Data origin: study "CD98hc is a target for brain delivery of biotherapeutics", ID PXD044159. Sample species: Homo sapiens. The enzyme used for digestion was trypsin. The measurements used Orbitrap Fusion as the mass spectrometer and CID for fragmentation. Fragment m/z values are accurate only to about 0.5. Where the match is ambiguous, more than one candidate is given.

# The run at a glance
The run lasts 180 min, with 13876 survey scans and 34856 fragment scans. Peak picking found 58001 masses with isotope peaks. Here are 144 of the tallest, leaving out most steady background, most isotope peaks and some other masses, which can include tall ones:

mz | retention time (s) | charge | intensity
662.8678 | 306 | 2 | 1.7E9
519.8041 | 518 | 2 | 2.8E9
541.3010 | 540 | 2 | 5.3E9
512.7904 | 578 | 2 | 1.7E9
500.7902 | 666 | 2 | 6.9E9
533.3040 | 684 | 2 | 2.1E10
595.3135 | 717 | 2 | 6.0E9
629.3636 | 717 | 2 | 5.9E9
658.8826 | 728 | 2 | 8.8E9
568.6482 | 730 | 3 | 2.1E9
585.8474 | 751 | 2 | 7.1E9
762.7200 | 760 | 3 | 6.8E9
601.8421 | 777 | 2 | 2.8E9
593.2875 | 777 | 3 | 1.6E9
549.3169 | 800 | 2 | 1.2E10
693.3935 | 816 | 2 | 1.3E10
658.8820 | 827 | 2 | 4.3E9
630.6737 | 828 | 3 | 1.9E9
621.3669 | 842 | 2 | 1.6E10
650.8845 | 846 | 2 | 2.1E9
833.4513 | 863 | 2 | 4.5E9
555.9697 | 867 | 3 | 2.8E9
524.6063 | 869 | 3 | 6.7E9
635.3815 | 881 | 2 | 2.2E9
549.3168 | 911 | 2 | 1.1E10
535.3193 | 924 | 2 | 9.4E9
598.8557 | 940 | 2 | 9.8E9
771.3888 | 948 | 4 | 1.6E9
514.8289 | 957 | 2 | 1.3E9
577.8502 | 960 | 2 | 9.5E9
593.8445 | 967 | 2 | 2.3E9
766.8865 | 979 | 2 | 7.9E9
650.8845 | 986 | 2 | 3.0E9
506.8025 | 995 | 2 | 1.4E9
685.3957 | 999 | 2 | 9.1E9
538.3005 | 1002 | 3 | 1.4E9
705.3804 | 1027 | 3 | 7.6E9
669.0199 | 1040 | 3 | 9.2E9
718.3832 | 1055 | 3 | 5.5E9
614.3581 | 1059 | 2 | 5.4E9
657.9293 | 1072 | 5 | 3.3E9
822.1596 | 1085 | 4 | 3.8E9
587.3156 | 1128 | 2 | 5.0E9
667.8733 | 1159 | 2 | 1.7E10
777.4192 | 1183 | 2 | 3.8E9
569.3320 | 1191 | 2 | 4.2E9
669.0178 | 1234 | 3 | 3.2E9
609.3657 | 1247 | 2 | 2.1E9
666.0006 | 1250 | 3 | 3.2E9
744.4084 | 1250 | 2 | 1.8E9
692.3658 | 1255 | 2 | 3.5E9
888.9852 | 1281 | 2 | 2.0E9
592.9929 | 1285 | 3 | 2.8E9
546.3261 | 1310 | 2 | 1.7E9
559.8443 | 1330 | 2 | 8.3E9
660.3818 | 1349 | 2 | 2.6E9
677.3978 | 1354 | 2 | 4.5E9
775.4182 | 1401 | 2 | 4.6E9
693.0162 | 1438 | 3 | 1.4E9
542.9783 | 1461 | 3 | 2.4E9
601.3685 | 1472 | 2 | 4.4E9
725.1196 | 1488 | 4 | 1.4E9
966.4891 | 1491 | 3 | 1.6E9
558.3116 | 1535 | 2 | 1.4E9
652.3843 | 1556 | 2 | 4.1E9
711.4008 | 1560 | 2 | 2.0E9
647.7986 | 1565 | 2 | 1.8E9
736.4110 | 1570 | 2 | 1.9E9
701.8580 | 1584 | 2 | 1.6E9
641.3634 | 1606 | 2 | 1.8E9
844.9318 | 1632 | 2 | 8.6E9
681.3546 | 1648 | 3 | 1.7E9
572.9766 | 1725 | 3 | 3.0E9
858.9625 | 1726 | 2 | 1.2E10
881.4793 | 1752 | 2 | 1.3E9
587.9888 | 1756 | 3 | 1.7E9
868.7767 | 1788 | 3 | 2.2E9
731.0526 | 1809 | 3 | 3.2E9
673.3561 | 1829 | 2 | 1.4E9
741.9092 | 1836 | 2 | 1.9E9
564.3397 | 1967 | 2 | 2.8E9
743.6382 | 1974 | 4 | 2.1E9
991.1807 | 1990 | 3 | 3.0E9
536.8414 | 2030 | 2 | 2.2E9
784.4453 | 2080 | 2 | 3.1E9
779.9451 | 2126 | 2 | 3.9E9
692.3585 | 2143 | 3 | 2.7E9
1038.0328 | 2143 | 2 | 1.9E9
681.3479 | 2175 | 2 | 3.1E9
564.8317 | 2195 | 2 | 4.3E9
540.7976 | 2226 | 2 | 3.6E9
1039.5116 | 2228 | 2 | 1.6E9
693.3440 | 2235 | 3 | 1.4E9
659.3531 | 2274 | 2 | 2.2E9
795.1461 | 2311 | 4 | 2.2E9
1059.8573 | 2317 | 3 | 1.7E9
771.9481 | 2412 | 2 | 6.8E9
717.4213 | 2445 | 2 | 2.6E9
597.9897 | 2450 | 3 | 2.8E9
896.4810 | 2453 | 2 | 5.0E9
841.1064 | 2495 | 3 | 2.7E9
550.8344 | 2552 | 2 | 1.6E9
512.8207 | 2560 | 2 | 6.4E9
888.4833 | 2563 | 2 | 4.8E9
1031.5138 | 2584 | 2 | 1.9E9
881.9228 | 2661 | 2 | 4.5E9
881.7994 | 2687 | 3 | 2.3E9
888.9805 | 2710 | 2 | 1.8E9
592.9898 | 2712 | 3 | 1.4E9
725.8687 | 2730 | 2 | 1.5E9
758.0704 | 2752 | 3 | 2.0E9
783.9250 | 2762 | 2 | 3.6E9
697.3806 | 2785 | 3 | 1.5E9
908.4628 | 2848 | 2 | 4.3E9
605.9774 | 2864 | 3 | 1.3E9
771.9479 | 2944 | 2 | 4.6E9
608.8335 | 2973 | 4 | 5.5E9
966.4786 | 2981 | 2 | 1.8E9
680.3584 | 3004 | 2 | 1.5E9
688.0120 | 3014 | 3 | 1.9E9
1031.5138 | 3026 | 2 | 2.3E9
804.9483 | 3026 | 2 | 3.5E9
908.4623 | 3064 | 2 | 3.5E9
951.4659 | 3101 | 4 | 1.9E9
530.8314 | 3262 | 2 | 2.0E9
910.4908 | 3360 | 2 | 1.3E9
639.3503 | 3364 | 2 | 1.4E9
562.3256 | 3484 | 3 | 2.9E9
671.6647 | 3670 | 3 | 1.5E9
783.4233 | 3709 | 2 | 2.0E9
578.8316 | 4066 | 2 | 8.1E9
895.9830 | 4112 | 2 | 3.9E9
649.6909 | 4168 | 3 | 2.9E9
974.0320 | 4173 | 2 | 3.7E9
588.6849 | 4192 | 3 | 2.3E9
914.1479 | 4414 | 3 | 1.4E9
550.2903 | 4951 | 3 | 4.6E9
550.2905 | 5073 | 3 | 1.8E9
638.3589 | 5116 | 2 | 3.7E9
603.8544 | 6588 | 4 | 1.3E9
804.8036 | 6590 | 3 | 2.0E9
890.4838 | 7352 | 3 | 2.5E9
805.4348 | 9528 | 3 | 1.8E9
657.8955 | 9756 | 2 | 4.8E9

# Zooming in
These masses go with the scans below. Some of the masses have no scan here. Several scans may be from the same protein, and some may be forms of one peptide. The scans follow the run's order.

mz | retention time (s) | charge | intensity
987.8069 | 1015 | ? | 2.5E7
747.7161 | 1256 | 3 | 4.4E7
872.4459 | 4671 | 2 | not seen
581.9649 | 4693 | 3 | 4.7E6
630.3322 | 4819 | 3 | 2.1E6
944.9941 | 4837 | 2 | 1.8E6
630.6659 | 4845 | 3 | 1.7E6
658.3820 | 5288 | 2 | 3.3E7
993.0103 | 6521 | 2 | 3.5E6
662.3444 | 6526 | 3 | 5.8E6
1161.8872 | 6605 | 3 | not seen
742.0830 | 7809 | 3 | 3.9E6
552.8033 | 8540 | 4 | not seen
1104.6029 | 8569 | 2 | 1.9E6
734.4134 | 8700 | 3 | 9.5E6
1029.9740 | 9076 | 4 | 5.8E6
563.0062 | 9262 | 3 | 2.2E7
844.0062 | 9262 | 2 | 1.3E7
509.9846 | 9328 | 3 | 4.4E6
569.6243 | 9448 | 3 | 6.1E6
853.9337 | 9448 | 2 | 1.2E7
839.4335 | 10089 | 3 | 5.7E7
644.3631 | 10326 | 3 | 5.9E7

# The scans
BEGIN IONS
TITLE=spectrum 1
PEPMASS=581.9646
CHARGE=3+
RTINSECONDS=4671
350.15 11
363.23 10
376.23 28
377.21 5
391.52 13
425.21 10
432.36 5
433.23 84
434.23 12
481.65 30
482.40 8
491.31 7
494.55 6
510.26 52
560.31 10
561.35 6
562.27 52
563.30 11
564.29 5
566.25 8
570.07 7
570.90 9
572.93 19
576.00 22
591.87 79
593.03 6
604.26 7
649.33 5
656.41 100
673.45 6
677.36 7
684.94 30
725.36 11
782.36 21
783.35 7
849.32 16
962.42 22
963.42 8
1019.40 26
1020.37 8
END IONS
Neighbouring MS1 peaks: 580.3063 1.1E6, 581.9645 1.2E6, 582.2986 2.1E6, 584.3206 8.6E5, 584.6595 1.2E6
Peak identities:
y1: 376.23
y2: 433.23
y3: 562.27
y4: 725.36
y4(2+): 363.23
y5: 782.36
y5(2+): 391.52
b5: 849.32
b5(2+): 425.21
b6: 962.42
b6(2+): 481.65
b7: 1019.40
b7(2+): 510.26
b8(2+): 591.87
b9(2+): 656.41
b10(2+): 684.94
y1 13C: 377.21
y2 13C: 434.23
y3 13C: 563.30
y5 13C: 783.35
b6 13C: 963.42
b7 13C: 1020.37
Assignment: [TMT6plex]-C[Carbamidomethyl]DAC[Carbamidomethyl]LLGYEGK[TMT6plex]
Reliability: high

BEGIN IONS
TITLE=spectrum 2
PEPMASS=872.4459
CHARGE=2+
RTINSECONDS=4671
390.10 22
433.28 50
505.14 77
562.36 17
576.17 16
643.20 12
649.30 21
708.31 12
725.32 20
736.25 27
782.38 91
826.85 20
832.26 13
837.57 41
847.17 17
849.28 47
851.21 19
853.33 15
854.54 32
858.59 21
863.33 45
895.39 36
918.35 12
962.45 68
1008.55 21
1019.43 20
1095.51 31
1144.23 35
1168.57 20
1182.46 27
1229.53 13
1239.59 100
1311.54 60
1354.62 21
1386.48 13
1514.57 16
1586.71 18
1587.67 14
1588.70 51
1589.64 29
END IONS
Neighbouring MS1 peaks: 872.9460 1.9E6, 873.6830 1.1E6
The same neutral mass as scan 1, in a different charge state and at about the same time. The peaks in common include that scan's b5, b6, b7, y2, y3, y4 and y5.
Peak identities:
y2: 433.28
y3: 562.36
y4: 725.32
y5: 782.38
y6: 895.39
y7: 1008.55
y8: 1168.57
y9: 1239.59
y10: 1354.62
b1: 390.10
b2: 505.14
b3: 576.17
b4: 736.25
b5: 849.28
b6: 962.45
b7: 1019.43
b8: 1182.46
b9: 1311.54
y4-17 or a4: 708.31
p-18(2+): 863.33
Assignment: [TMT6plex]-C[Carbamidomethyl]DAC[Carbamidomethyl]LLGYEGK[TMT6plex]
Reliability: high

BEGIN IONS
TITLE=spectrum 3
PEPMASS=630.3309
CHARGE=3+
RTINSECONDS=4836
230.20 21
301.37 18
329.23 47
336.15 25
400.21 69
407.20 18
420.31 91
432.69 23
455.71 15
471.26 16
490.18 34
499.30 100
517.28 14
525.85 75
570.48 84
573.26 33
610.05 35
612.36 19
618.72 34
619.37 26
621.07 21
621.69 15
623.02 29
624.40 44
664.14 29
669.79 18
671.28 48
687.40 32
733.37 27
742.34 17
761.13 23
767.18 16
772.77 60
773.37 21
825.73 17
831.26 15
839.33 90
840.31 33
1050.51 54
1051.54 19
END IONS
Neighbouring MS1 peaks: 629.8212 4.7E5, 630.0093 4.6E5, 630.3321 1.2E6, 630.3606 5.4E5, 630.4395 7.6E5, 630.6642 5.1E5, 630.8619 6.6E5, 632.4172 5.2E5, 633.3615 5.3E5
Peak identities:
y6: 671.28
y6(2+): 336.15
y7: 742.34
y8: 839.33
y8(2+): 420.31
y9(2+): 455.71
b4: 733.37
b5(2+): 432.69
b7: 1050.51
b7(2+): 525.85
b9(2+): 610.05
p-18(3+): 624.40
y8 13C: 840.31
b7 13C: 1051.54
Assignment: [TMT6plex]-QVIYMDAPAPENGVR
Reliability: fairly high

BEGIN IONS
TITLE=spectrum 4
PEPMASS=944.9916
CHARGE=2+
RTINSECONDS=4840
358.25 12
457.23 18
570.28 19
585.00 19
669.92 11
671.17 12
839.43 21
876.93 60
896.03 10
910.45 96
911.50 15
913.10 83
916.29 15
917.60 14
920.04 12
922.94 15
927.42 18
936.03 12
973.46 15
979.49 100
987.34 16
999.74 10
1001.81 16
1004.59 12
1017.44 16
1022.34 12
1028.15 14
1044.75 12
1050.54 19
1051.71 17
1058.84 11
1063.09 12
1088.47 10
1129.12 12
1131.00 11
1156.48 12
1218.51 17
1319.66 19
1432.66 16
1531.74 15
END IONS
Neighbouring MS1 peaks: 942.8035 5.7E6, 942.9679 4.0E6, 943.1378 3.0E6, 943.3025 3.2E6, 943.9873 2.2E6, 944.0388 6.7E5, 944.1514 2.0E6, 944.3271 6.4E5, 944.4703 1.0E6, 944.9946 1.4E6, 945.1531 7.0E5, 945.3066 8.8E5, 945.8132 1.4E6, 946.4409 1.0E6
Peak identities:
y8: 839.43
y9: 910.45
y11: 1156.48
y12: 1319.66
y13: 1432.66
y14: 1531.74
b1: 358.25
b2: 457.23
b3: 570.28
b6: 979.49
b7: 1050.54
b9: 1218.51
p-18(2+): 936.03
y9 13C: 911.50
Assignment: [TMT6plex]-QVIYMDAPAPENGVR
Reliability: high

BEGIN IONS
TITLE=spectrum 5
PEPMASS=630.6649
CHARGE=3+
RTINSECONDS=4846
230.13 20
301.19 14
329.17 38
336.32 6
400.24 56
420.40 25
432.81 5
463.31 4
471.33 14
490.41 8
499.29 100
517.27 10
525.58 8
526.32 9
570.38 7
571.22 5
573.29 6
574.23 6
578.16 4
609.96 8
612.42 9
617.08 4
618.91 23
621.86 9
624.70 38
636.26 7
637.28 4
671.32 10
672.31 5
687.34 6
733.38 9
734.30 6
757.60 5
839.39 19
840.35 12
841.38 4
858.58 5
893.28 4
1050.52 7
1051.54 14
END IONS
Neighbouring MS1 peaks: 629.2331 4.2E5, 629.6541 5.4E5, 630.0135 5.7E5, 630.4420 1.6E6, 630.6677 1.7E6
Peak identities:
y6: 671.32
y6(2+): 336.32
y8: 839.39
y8(2+): 420.40
b3: 570.38
b4: 733.38
b7: 1050.52
b7(2+): 525.58
b9(2+): 609.96
b7-18(2+) or b7-17(2+): 517.27
p-18(3+): 624.70
y6 13C: 672.31
y8 13C: 840.35
Assignment: [TMT6plex]-QVIYMDAPAPENGVR picked at isotope +1
Reliability: medium

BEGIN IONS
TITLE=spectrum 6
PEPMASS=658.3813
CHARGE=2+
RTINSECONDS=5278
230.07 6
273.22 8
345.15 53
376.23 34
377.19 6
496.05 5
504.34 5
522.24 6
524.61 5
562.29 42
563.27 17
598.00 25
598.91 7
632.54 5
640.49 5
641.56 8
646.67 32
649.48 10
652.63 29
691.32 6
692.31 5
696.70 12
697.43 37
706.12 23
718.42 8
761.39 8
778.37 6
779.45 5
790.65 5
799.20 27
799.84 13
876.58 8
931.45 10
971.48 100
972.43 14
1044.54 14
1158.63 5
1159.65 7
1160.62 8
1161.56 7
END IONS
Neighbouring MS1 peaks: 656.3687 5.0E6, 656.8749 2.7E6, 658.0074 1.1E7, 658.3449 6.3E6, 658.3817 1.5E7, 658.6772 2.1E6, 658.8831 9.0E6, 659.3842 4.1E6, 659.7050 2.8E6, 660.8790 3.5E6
Peak identities:
y7: 761.39
y9: 971.48
b1: 345.15
b4: 718.42
b7: 931.45
b8: 1044.54
p-18(2+): 649.48
y9 13C: 972.43
Assignment: [TMT6plex]-DPIYVGGLPR
Reliability: high

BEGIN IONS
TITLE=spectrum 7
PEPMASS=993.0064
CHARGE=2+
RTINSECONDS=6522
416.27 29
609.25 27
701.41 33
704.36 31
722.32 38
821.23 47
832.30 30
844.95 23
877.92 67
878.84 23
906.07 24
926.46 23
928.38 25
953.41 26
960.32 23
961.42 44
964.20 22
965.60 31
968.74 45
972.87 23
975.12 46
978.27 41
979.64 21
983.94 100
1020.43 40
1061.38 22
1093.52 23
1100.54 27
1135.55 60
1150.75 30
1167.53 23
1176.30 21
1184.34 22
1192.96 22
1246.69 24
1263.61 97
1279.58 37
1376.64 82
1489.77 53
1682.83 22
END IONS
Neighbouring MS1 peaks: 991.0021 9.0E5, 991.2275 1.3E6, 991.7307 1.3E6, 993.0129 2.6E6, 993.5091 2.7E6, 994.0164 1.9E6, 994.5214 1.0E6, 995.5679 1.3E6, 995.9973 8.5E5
Peak identities:
y4: 416.27
y7: 701.41
y10: 1020.43
y11: 1135.55
y12: 1263.61
y13: 1376.64
y14: 1489.77
y16(2+): 877.92
y17(2+): 928.38
b5: 609.25
b6: 722.32
b8: 965.60
b15: 1682.83
b17(2+): 906.07
b6-18: 704.36
y8 or b7-18: 832.30
p-18(2+): 983.94
Assignment: ETHQLLQDSTMATLLAGR
Reliability: high

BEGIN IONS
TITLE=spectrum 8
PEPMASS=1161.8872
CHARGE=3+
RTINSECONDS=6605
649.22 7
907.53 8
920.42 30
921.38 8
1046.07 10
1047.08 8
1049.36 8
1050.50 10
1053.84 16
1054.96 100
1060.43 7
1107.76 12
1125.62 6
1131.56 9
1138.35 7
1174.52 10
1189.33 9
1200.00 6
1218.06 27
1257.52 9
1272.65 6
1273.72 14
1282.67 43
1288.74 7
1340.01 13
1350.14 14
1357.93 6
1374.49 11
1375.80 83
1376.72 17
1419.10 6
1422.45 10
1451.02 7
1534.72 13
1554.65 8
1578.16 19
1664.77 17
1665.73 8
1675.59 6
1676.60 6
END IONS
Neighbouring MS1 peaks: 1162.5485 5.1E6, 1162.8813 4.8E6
Peak identities:
y3: 649.22
y11: 1375.80
y19(2+): 1218.06
y20(2+): 1282.67
y21(2+): 1340.01
y24(2+): 1534.72
y25(2+): 1578.16
b6: 920.42
b7: 1049.36
b15(2+): 1054.96
b25(2+): 1554.65
y11-18: 1357.93
y20-18(2+): 1273.72
b9-18: 1288.74
b15-18(2+): 1046.07
b20-18(2+): 1272.65
b6 13C: 921.38
y11 13C: 1376.72
Assignment: [TMT6plex]-VSPYEDEPC[Carbamidomethyl]RPC[Carbamidomethyl]NC[Carbamidomethyl]DPVGSLSSVC[Carbamidomethyl]IK[TMT6plex]
Reliability: fairly high

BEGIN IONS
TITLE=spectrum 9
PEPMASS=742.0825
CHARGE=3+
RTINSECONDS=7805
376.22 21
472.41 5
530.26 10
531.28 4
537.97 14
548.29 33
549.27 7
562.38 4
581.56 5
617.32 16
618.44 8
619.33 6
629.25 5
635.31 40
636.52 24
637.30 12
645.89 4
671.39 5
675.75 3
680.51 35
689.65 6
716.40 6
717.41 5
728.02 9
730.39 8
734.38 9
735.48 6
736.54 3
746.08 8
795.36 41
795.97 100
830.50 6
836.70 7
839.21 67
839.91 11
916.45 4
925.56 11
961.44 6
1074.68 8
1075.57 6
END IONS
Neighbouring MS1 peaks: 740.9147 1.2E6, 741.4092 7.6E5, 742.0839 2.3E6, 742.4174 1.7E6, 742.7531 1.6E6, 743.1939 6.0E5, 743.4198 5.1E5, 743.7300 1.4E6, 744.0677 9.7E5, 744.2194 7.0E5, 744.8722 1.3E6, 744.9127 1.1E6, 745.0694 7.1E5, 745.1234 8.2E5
Peak identities:
y1: 376.22
y3: 548.29
y4: 635.31
y5: 734.38
b7: 961.44
b8: 1074.68
b8(2+): 537.97
b10(2+): 645.89
b12(2+): 746.08
b13(2+): 795.36
b14(2+): 839.21
y3-18: 530.26
y4-18: 617.32
y5-18: 716.40
b11-18(2+): 680.51
y3 13C: 549.27
y4-18 13C: 618.44
b8 13C: 1075.57
Assignment: [TMT6plex]-TVTETSLLSESLVSN[Deamidated]GK[TMT6plex]
Reliability: fairly high

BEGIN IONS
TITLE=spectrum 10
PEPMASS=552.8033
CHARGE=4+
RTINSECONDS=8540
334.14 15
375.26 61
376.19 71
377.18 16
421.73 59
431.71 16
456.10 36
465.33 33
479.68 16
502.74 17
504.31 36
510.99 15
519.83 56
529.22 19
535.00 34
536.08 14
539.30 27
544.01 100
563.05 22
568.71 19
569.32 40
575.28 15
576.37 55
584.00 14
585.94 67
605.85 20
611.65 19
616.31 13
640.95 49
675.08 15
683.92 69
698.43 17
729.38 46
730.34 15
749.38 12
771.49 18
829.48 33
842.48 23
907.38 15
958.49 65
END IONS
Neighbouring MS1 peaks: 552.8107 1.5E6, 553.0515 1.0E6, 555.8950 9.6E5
Peak identities:
y1: 376.19
y2: 504.31
y3(2+): 334.14
y6(2+): 519.83
y7(2+): 576.37
y9(2+): 683.92
b4: 616.31
b5: 729.38
b6: 842.48
b7(2+): 465.33
b8(2+): 529.22
b9(2+): 585.94
b12(2+): 771.49
y9-18(2+): 675.08
y1 13C: 377.18
b5 13C: 730.34
Assignment: [TMT6plex]-AAEDLLSQIQENYQK[TMT6plex]
Reliability: high

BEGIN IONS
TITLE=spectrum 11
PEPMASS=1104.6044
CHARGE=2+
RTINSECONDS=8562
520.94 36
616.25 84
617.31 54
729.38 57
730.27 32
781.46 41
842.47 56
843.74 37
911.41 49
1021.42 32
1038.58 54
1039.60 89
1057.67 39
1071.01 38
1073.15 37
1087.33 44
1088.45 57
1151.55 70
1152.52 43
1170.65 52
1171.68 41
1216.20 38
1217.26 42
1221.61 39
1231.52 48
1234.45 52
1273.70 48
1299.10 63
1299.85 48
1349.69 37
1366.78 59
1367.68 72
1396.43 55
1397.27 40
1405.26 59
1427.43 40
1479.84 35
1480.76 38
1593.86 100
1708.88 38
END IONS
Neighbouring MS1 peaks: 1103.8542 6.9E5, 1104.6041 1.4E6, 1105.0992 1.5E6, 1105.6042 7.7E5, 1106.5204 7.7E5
Same neutral mass as scan 10, in a different charge state and at about the same time. The peaks in common include scan 10's b4, b5 and b6.
Peak identities:
y4: 781.46
y6: 1038.58
y7: 1151.55
y9: 1366.78
y10: 1479.84
b4: 616.25
b5: 729.38
b6: 842.47
b8: 1057.67
b9: 1170.65
b8-18: 1039.60
b5 13C: 730.27
y7 13C: 1152.52
b9 13C: 1171.68
y10 13C: 1480.76
Assignment: [TMT6plex]-AAEDLLSQIQENYQK[TMT6plex]
Reliability: high

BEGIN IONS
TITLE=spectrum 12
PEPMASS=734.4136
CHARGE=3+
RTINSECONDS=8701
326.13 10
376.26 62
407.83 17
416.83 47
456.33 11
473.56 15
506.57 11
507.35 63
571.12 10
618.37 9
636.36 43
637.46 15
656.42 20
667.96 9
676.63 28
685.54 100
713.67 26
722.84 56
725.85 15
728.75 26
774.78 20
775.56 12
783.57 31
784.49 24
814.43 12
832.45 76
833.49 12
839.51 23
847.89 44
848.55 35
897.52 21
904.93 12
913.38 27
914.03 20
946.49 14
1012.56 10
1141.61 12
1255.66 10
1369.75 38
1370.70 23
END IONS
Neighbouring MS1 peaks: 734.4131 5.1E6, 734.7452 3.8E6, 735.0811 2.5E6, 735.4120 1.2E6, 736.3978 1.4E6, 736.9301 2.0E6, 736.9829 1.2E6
Peak identities:
y1: 376.26
y2: 507.35
y3: 636.36
y5: 832.45
y5(2+): 416.83
y6: 946.49
b2: 456.33
b4: 656.42
b6: 897.52
b7: 1012.56
b8: 1141.61
b9: 1255.66
b10: 1369.75
b10(2+): 685.54
b12(2+): 783.57
b13(2+): 847.89
b14(2+): 913.38
y3-18: 618.37
b10-18(2+): 676.63
b14-18(2+) or b14-17(2+): 904.93
p-18(3+): 728.75
y3 13C: 637.46
y5 13C: 833.49
b10 13C: 1370.70
Assignment: [TMT6plex]-IITVQLDENNPVEMK[TMT6plex]
Reliability: high

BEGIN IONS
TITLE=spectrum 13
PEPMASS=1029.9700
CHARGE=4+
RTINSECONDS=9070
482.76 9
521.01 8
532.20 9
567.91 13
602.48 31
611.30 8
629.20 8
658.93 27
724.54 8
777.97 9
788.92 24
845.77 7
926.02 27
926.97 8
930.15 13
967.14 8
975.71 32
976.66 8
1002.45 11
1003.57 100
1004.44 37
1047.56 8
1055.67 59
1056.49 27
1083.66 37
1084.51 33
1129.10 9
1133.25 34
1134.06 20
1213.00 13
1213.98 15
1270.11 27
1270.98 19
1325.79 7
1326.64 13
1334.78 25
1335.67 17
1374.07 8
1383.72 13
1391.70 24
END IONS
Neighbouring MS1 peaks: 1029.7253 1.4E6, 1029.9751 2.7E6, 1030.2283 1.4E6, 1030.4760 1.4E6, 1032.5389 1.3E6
Peak identities:
y4: 532.20
y5: 629.20
y13(2+): 777.97
y18(2+): 1003.57
y19(2+): 1083.66
y20(2+): 1133.25
y21(2+): 1213.00
y22(2+): 1270.11
b6(2+): 482.76
b8(2+): 567.91
b11(2+): 724.54
b12(2+): 788.92
b13(2+): 845.77
b14(2+): 926.02
b16(2+): 1055.67
y23-18(2+): 1325.79
b23-18(2+): 1374.07
y5-18 or b9(2+): 611.30
b15(2+) or y8: 975.71
b10 or y23(2+): 1334.78
Assignment: [TMT6plex]-LHPEEEVASLLENC[Carbamidomethyl]VC[Carbamidomethyl]PPGTVGFSC[Carbamidomethyl]QDC[Carbamidomethyl]APGYHR picked at isotope +2
Reliability: low
Close rivals: [TMT6plex]-LHPEEEVASLLEN[Deamidated]C[Carbamidomethyl]VC[Carbamidomethyl]PPGTVGFSC[Carbamidomethyl]QDC[Carbamidomethyl]APGYHR picked at isotope +1 [very low]; [TMT6plex]-LHPEEEVASLLENC[Carbamidomethyl]VC[Carbamidomethyl]PPGTVGFSC[Carbamidomethyl]Q[Deamidated]DC[Carbamidomethyl]APGYHR picked at isotope +1 [very low]

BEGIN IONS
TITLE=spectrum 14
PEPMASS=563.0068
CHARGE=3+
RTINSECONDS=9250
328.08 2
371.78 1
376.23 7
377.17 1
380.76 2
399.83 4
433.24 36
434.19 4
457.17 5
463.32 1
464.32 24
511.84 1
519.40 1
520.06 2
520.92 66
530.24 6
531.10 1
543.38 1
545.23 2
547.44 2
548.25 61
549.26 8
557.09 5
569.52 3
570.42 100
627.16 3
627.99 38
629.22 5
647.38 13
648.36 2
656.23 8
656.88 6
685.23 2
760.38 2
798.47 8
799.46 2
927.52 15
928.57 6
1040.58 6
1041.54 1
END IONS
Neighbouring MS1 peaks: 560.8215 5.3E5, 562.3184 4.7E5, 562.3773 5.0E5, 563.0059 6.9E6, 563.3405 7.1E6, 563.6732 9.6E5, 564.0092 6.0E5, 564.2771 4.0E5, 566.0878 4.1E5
Peak identities:
y1: 376.23
y2: 433.24
y3: 548.25
y4: 647.38
y5(2+): 380.76
b5: 685.23
b6: 798.47
b6(2+): 399.83
b7: 927.52
b7(2+): 464.32
b8: 1040.58
b8(2+): 520.92
b9(2+): 570.42
b10(2+): 627.99
b11(2+): 656.23
p-18(3+): 557.09
y1 13C: 377.17
y2 13C: 434.19
y3 13C: 549.26
y4 13C: 648.36
b6 13C: 799.46
b7 13C: 928.57
Assignment: [TMT6plex]-VDAIGLELVDGK[TMT6plex]
Reliability: high

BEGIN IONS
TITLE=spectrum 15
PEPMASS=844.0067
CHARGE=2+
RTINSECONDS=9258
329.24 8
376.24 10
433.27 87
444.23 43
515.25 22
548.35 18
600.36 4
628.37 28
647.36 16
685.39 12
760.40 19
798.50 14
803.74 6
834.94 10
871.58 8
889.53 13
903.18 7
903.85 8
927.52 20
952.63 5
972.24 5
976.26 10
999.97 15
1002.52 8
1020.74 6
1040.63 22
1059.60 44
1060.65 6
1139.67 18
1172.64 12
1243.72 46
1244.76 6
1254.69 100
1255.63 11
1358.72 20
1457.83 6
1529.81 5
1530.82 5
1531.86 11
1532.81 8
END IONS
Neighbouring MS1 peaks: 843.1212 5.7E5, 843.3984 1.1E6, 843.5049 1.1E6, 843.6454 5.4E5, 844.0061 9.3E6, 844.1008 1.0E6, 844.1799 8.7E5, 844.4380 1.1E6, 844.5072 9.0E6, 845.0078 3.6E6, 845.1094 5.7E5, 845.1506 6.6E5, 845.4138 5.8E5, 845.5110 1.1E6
The same neutral mass as scan 14, at another charge and at about the same time. Recurring here: that scan's b5, b6, b7, b8, y1, y2, y3 and y4.
Peak identities:
y1: 376.24
y2: 433.27
y3: 548.35
y4: 647.36
y5: 760.40
y6: 889.53
y7: 1002.52
y8: 1059.60
y9: 1172.64
y10: 1243.72
y11: 1358.72
b1: 329.24
b2: 444.23
b3: 515.25
b4: 628.37
b5: 685.39
b6: 798.50
b7: 927.52
b8: 1040.63
b9: 1139.67
b10: 1254.69
y6-18: 871.58
a4: 600.36
p-18(2+): 834.94
y8 13C: 1060.65
y10 13C: 1244.76
b10 13C: 1255.63
Assignment: [TMT6plex]-VDAIGLELVDGK[TMT6plex]
Reliability: high

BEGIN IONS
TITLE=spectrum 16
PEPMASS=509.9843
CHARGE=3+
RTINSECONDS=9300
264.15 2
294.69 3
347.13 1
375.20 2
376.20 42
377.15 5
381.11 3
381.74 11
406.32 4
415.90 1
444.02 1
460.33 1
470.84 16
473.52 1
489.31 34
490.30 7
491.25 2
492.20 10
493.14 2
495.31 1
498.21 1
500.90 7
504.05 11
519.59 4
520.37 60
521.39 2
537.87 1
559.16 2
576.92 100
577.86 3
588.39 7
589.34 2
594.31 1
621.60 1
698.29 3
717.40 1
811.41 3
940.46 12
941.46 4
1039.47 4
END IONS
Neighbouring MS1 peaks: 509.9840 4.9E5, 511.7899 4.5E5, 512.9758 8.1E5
Peak identities:
y1: 376.20
y2: 489.31
y3: 588.39
y3(2+): 294.69
y4: 717.40
b4: 698.29
b5: 811.41
b5(2+): 406.32
b6: 940.46
b6(2+): 470.84
b7: 1039.47
b7(2+): 520.37
b8(2+): 576.92
p-18(3+): 504.05
y1 13C: 377.15
y2 13C: 490.30
y3 13C: 589.34
b6 13C: 941.46
Assignment: [TMT6plex]-PLEELEVLK[TMT6plex]
Reliability: high

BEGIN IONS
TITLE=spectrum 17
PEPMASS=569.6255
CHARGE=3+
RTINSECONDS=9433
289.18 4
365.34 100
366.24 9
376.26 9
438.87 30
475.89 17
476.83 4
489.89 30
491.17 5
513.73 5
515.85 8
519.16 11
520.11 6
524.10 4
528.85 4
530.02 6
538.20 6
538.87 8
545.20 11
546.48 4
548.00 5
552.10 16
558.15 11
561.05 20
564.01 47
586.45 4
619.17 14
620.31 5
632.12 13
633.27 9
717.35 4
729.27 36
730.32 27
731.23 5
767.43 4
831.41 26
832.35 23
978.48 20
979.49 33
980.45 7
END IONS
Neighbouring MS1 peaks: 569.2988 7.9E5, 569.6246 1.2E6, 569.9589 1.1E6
Peak identities:
y2: 289.18
y4: 519.16
y5: 632.12
y6: 729.27
y6(2+): 365.34
y7(2+): 438.87
y9(2+): 545.20
b3: 619.17
b5: 831.41
b6: 978.48
b6(2+): 489.89
b7(2+): 538.20
b3 13C: 620.31
Assignment: [TMT6plex]-LEFPDFPIDDNR
Reliability: high

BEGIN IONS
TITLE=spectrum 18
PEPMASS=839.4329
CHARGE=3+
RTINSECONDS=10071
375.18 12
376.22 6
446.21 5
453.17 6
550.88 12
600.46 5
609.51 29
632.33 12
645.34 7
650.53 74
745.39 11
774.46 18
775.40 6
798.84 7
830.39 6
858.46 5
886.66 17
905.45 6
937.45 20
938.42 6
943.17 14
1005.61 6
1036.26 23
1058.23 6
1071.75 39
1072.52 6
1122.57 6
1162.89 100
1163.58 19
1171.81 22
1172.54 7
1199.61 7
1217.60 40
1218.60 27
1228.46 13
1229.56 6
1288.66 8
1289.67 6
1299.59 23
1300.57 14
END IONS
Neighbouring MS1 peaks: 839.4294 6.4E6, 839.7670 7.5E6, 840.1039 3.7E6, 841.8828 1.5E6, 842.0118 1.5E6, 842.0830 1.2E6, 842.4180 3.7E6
Peak identities:
y3: 375.18
y4: 446.21
y6: 632.33
y7: 745.39
y8: 858.46
y11: 1217.60
y11(2+): 609.51
y12: 1288.66
y12(2+): 645.34
b6: 774.46
b7: 937.45
b8(2+): 550.88
b9: 1228.46
b10: 1299.59
b10(2+): 650.53
b13(2+): 830.39
b14(2+): 886.66
b15(2+): 943.17
b17(2+): 1036.26
b18(2+): 1071.75
b20(2+): 1171.81
y11-18: 1199.61
b20-18(2+): 1162.89
b6 13C: 775.40
b7 13C: 938.42
y11 13C: 1218.60
b9 13C: 1229.56
y12 13C: 1289.67
b10 13C: 1300.57
Assignment: [TMT6plex]-GTTEGVYYQAPDFLLDAATVR
Reliability: high

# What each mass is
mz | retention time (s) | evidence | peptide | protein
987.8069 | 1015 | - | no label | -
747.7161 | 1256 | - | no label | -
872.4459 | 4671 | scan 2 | [TMT6plex]-C[Carbamidomethyl]DAC[Carbamidomethyl]LLGYEGK[TMT6plex] | LAMA1
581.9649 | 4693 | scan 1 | [TMT6plex]-C[Carbamidomethyl]DAC[Carbamidomethyl]LLGYEGK[TMT6plex] | LAMA1
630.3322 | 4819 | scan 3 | [TMT6plex]-QVIYMDAPAPENGVR | LAMA1
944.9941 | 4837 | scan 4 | [TMT6plex]-QVIYMDAPAPENGVR | LAMA1
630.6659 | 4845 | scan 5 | [TMT6plex]-QVIYMDAPAPENGVR picked at isotope +1 (uncertain) | LAMA1, if the peptide is right
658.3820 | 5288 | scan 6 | [TMT6plex]-DPIYVGGLPR | LAMA1
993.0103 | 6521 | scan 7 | ETHQLLQDSTMATLLAGR | LAMA1
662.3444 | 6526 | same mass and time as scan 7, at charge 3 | ETHQLLQDSTMATLLAGR | LAMA1
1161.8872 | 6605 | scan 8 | [TMT6plex]-VSPYEDEPC[Carbamidomethyl]RPC[Carbamidomethyl]NC[Carbamidomethyl]DPVGSLSSVC[Carbamidomethyl]IK[TMT6plex] | LAMA1
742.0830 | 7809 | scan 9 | [TMT6plex]-TVTETSLLSESLVSN[Deamidated]GK[TMT6plex] | LAMA1
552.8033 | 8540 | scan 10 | [TMT6plex]-AAEDLLSQIQENYQK[TMT6plex] | LAMA1
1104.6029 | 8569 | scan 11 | [TMT6plex]-AAEDLLSQIQENYQK[TMT6plex] | LAMA1
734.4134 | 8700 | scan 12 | [TMT6plex]-IITVQLDENNPVEMK[TMT6plex] | LAMA1
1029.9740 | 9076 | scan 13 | [TMT6plex]-LHPEEEVASLLENC[Carbamidomethyl]VC[Carbamidomethyl]PPGTVGFSC[Carbamidomethyl]QDC[Carbamidomethyl]APGYHR picked at isotope +2 (uncertain) | LAMA1
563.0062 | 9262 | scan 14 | [TMT6plex]-VDAIGLELVDGK[TMT6plex] | LAMA1
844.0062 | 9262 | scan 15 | [TMT6plex]-VDAIGLELVDGK[TMT6plex] | LAMA1
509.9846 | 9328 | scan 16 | [TMT6plex]-PLEELEVLK[TMT6plex] | LAMA1
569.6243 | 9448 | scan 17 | [TMT6plex]-LEFPDFPIDDNR | LAMA1
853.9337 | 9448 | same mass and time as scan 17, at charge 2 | [TMT6plex]-LEFPDFPIDDNR | LAMA1
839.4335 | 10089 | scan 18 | [TMT6plex]-GTTEGVYYQAPDFLLDAATVR | LAMA1
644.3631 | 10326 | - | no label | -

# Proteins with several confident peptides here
- Scans 1, 2, 3, 4, 6, 7, 8, 9, 10, 11, 12, 13, 14, 15, 16, 17 and 18: 13 peptides of Laminin subunit alpha-1 (LAMA1, P25391). These scans cover residues 386-411, 1189-1209, 1268-1282, 1349-1382, 1476-1486, 1724-1747, 1926-1942, 2052-2069, 2189-2200, 2432-2441, 2594-2608 and 2937-2948 of its 3075 residues. Scan 5 may belong here too.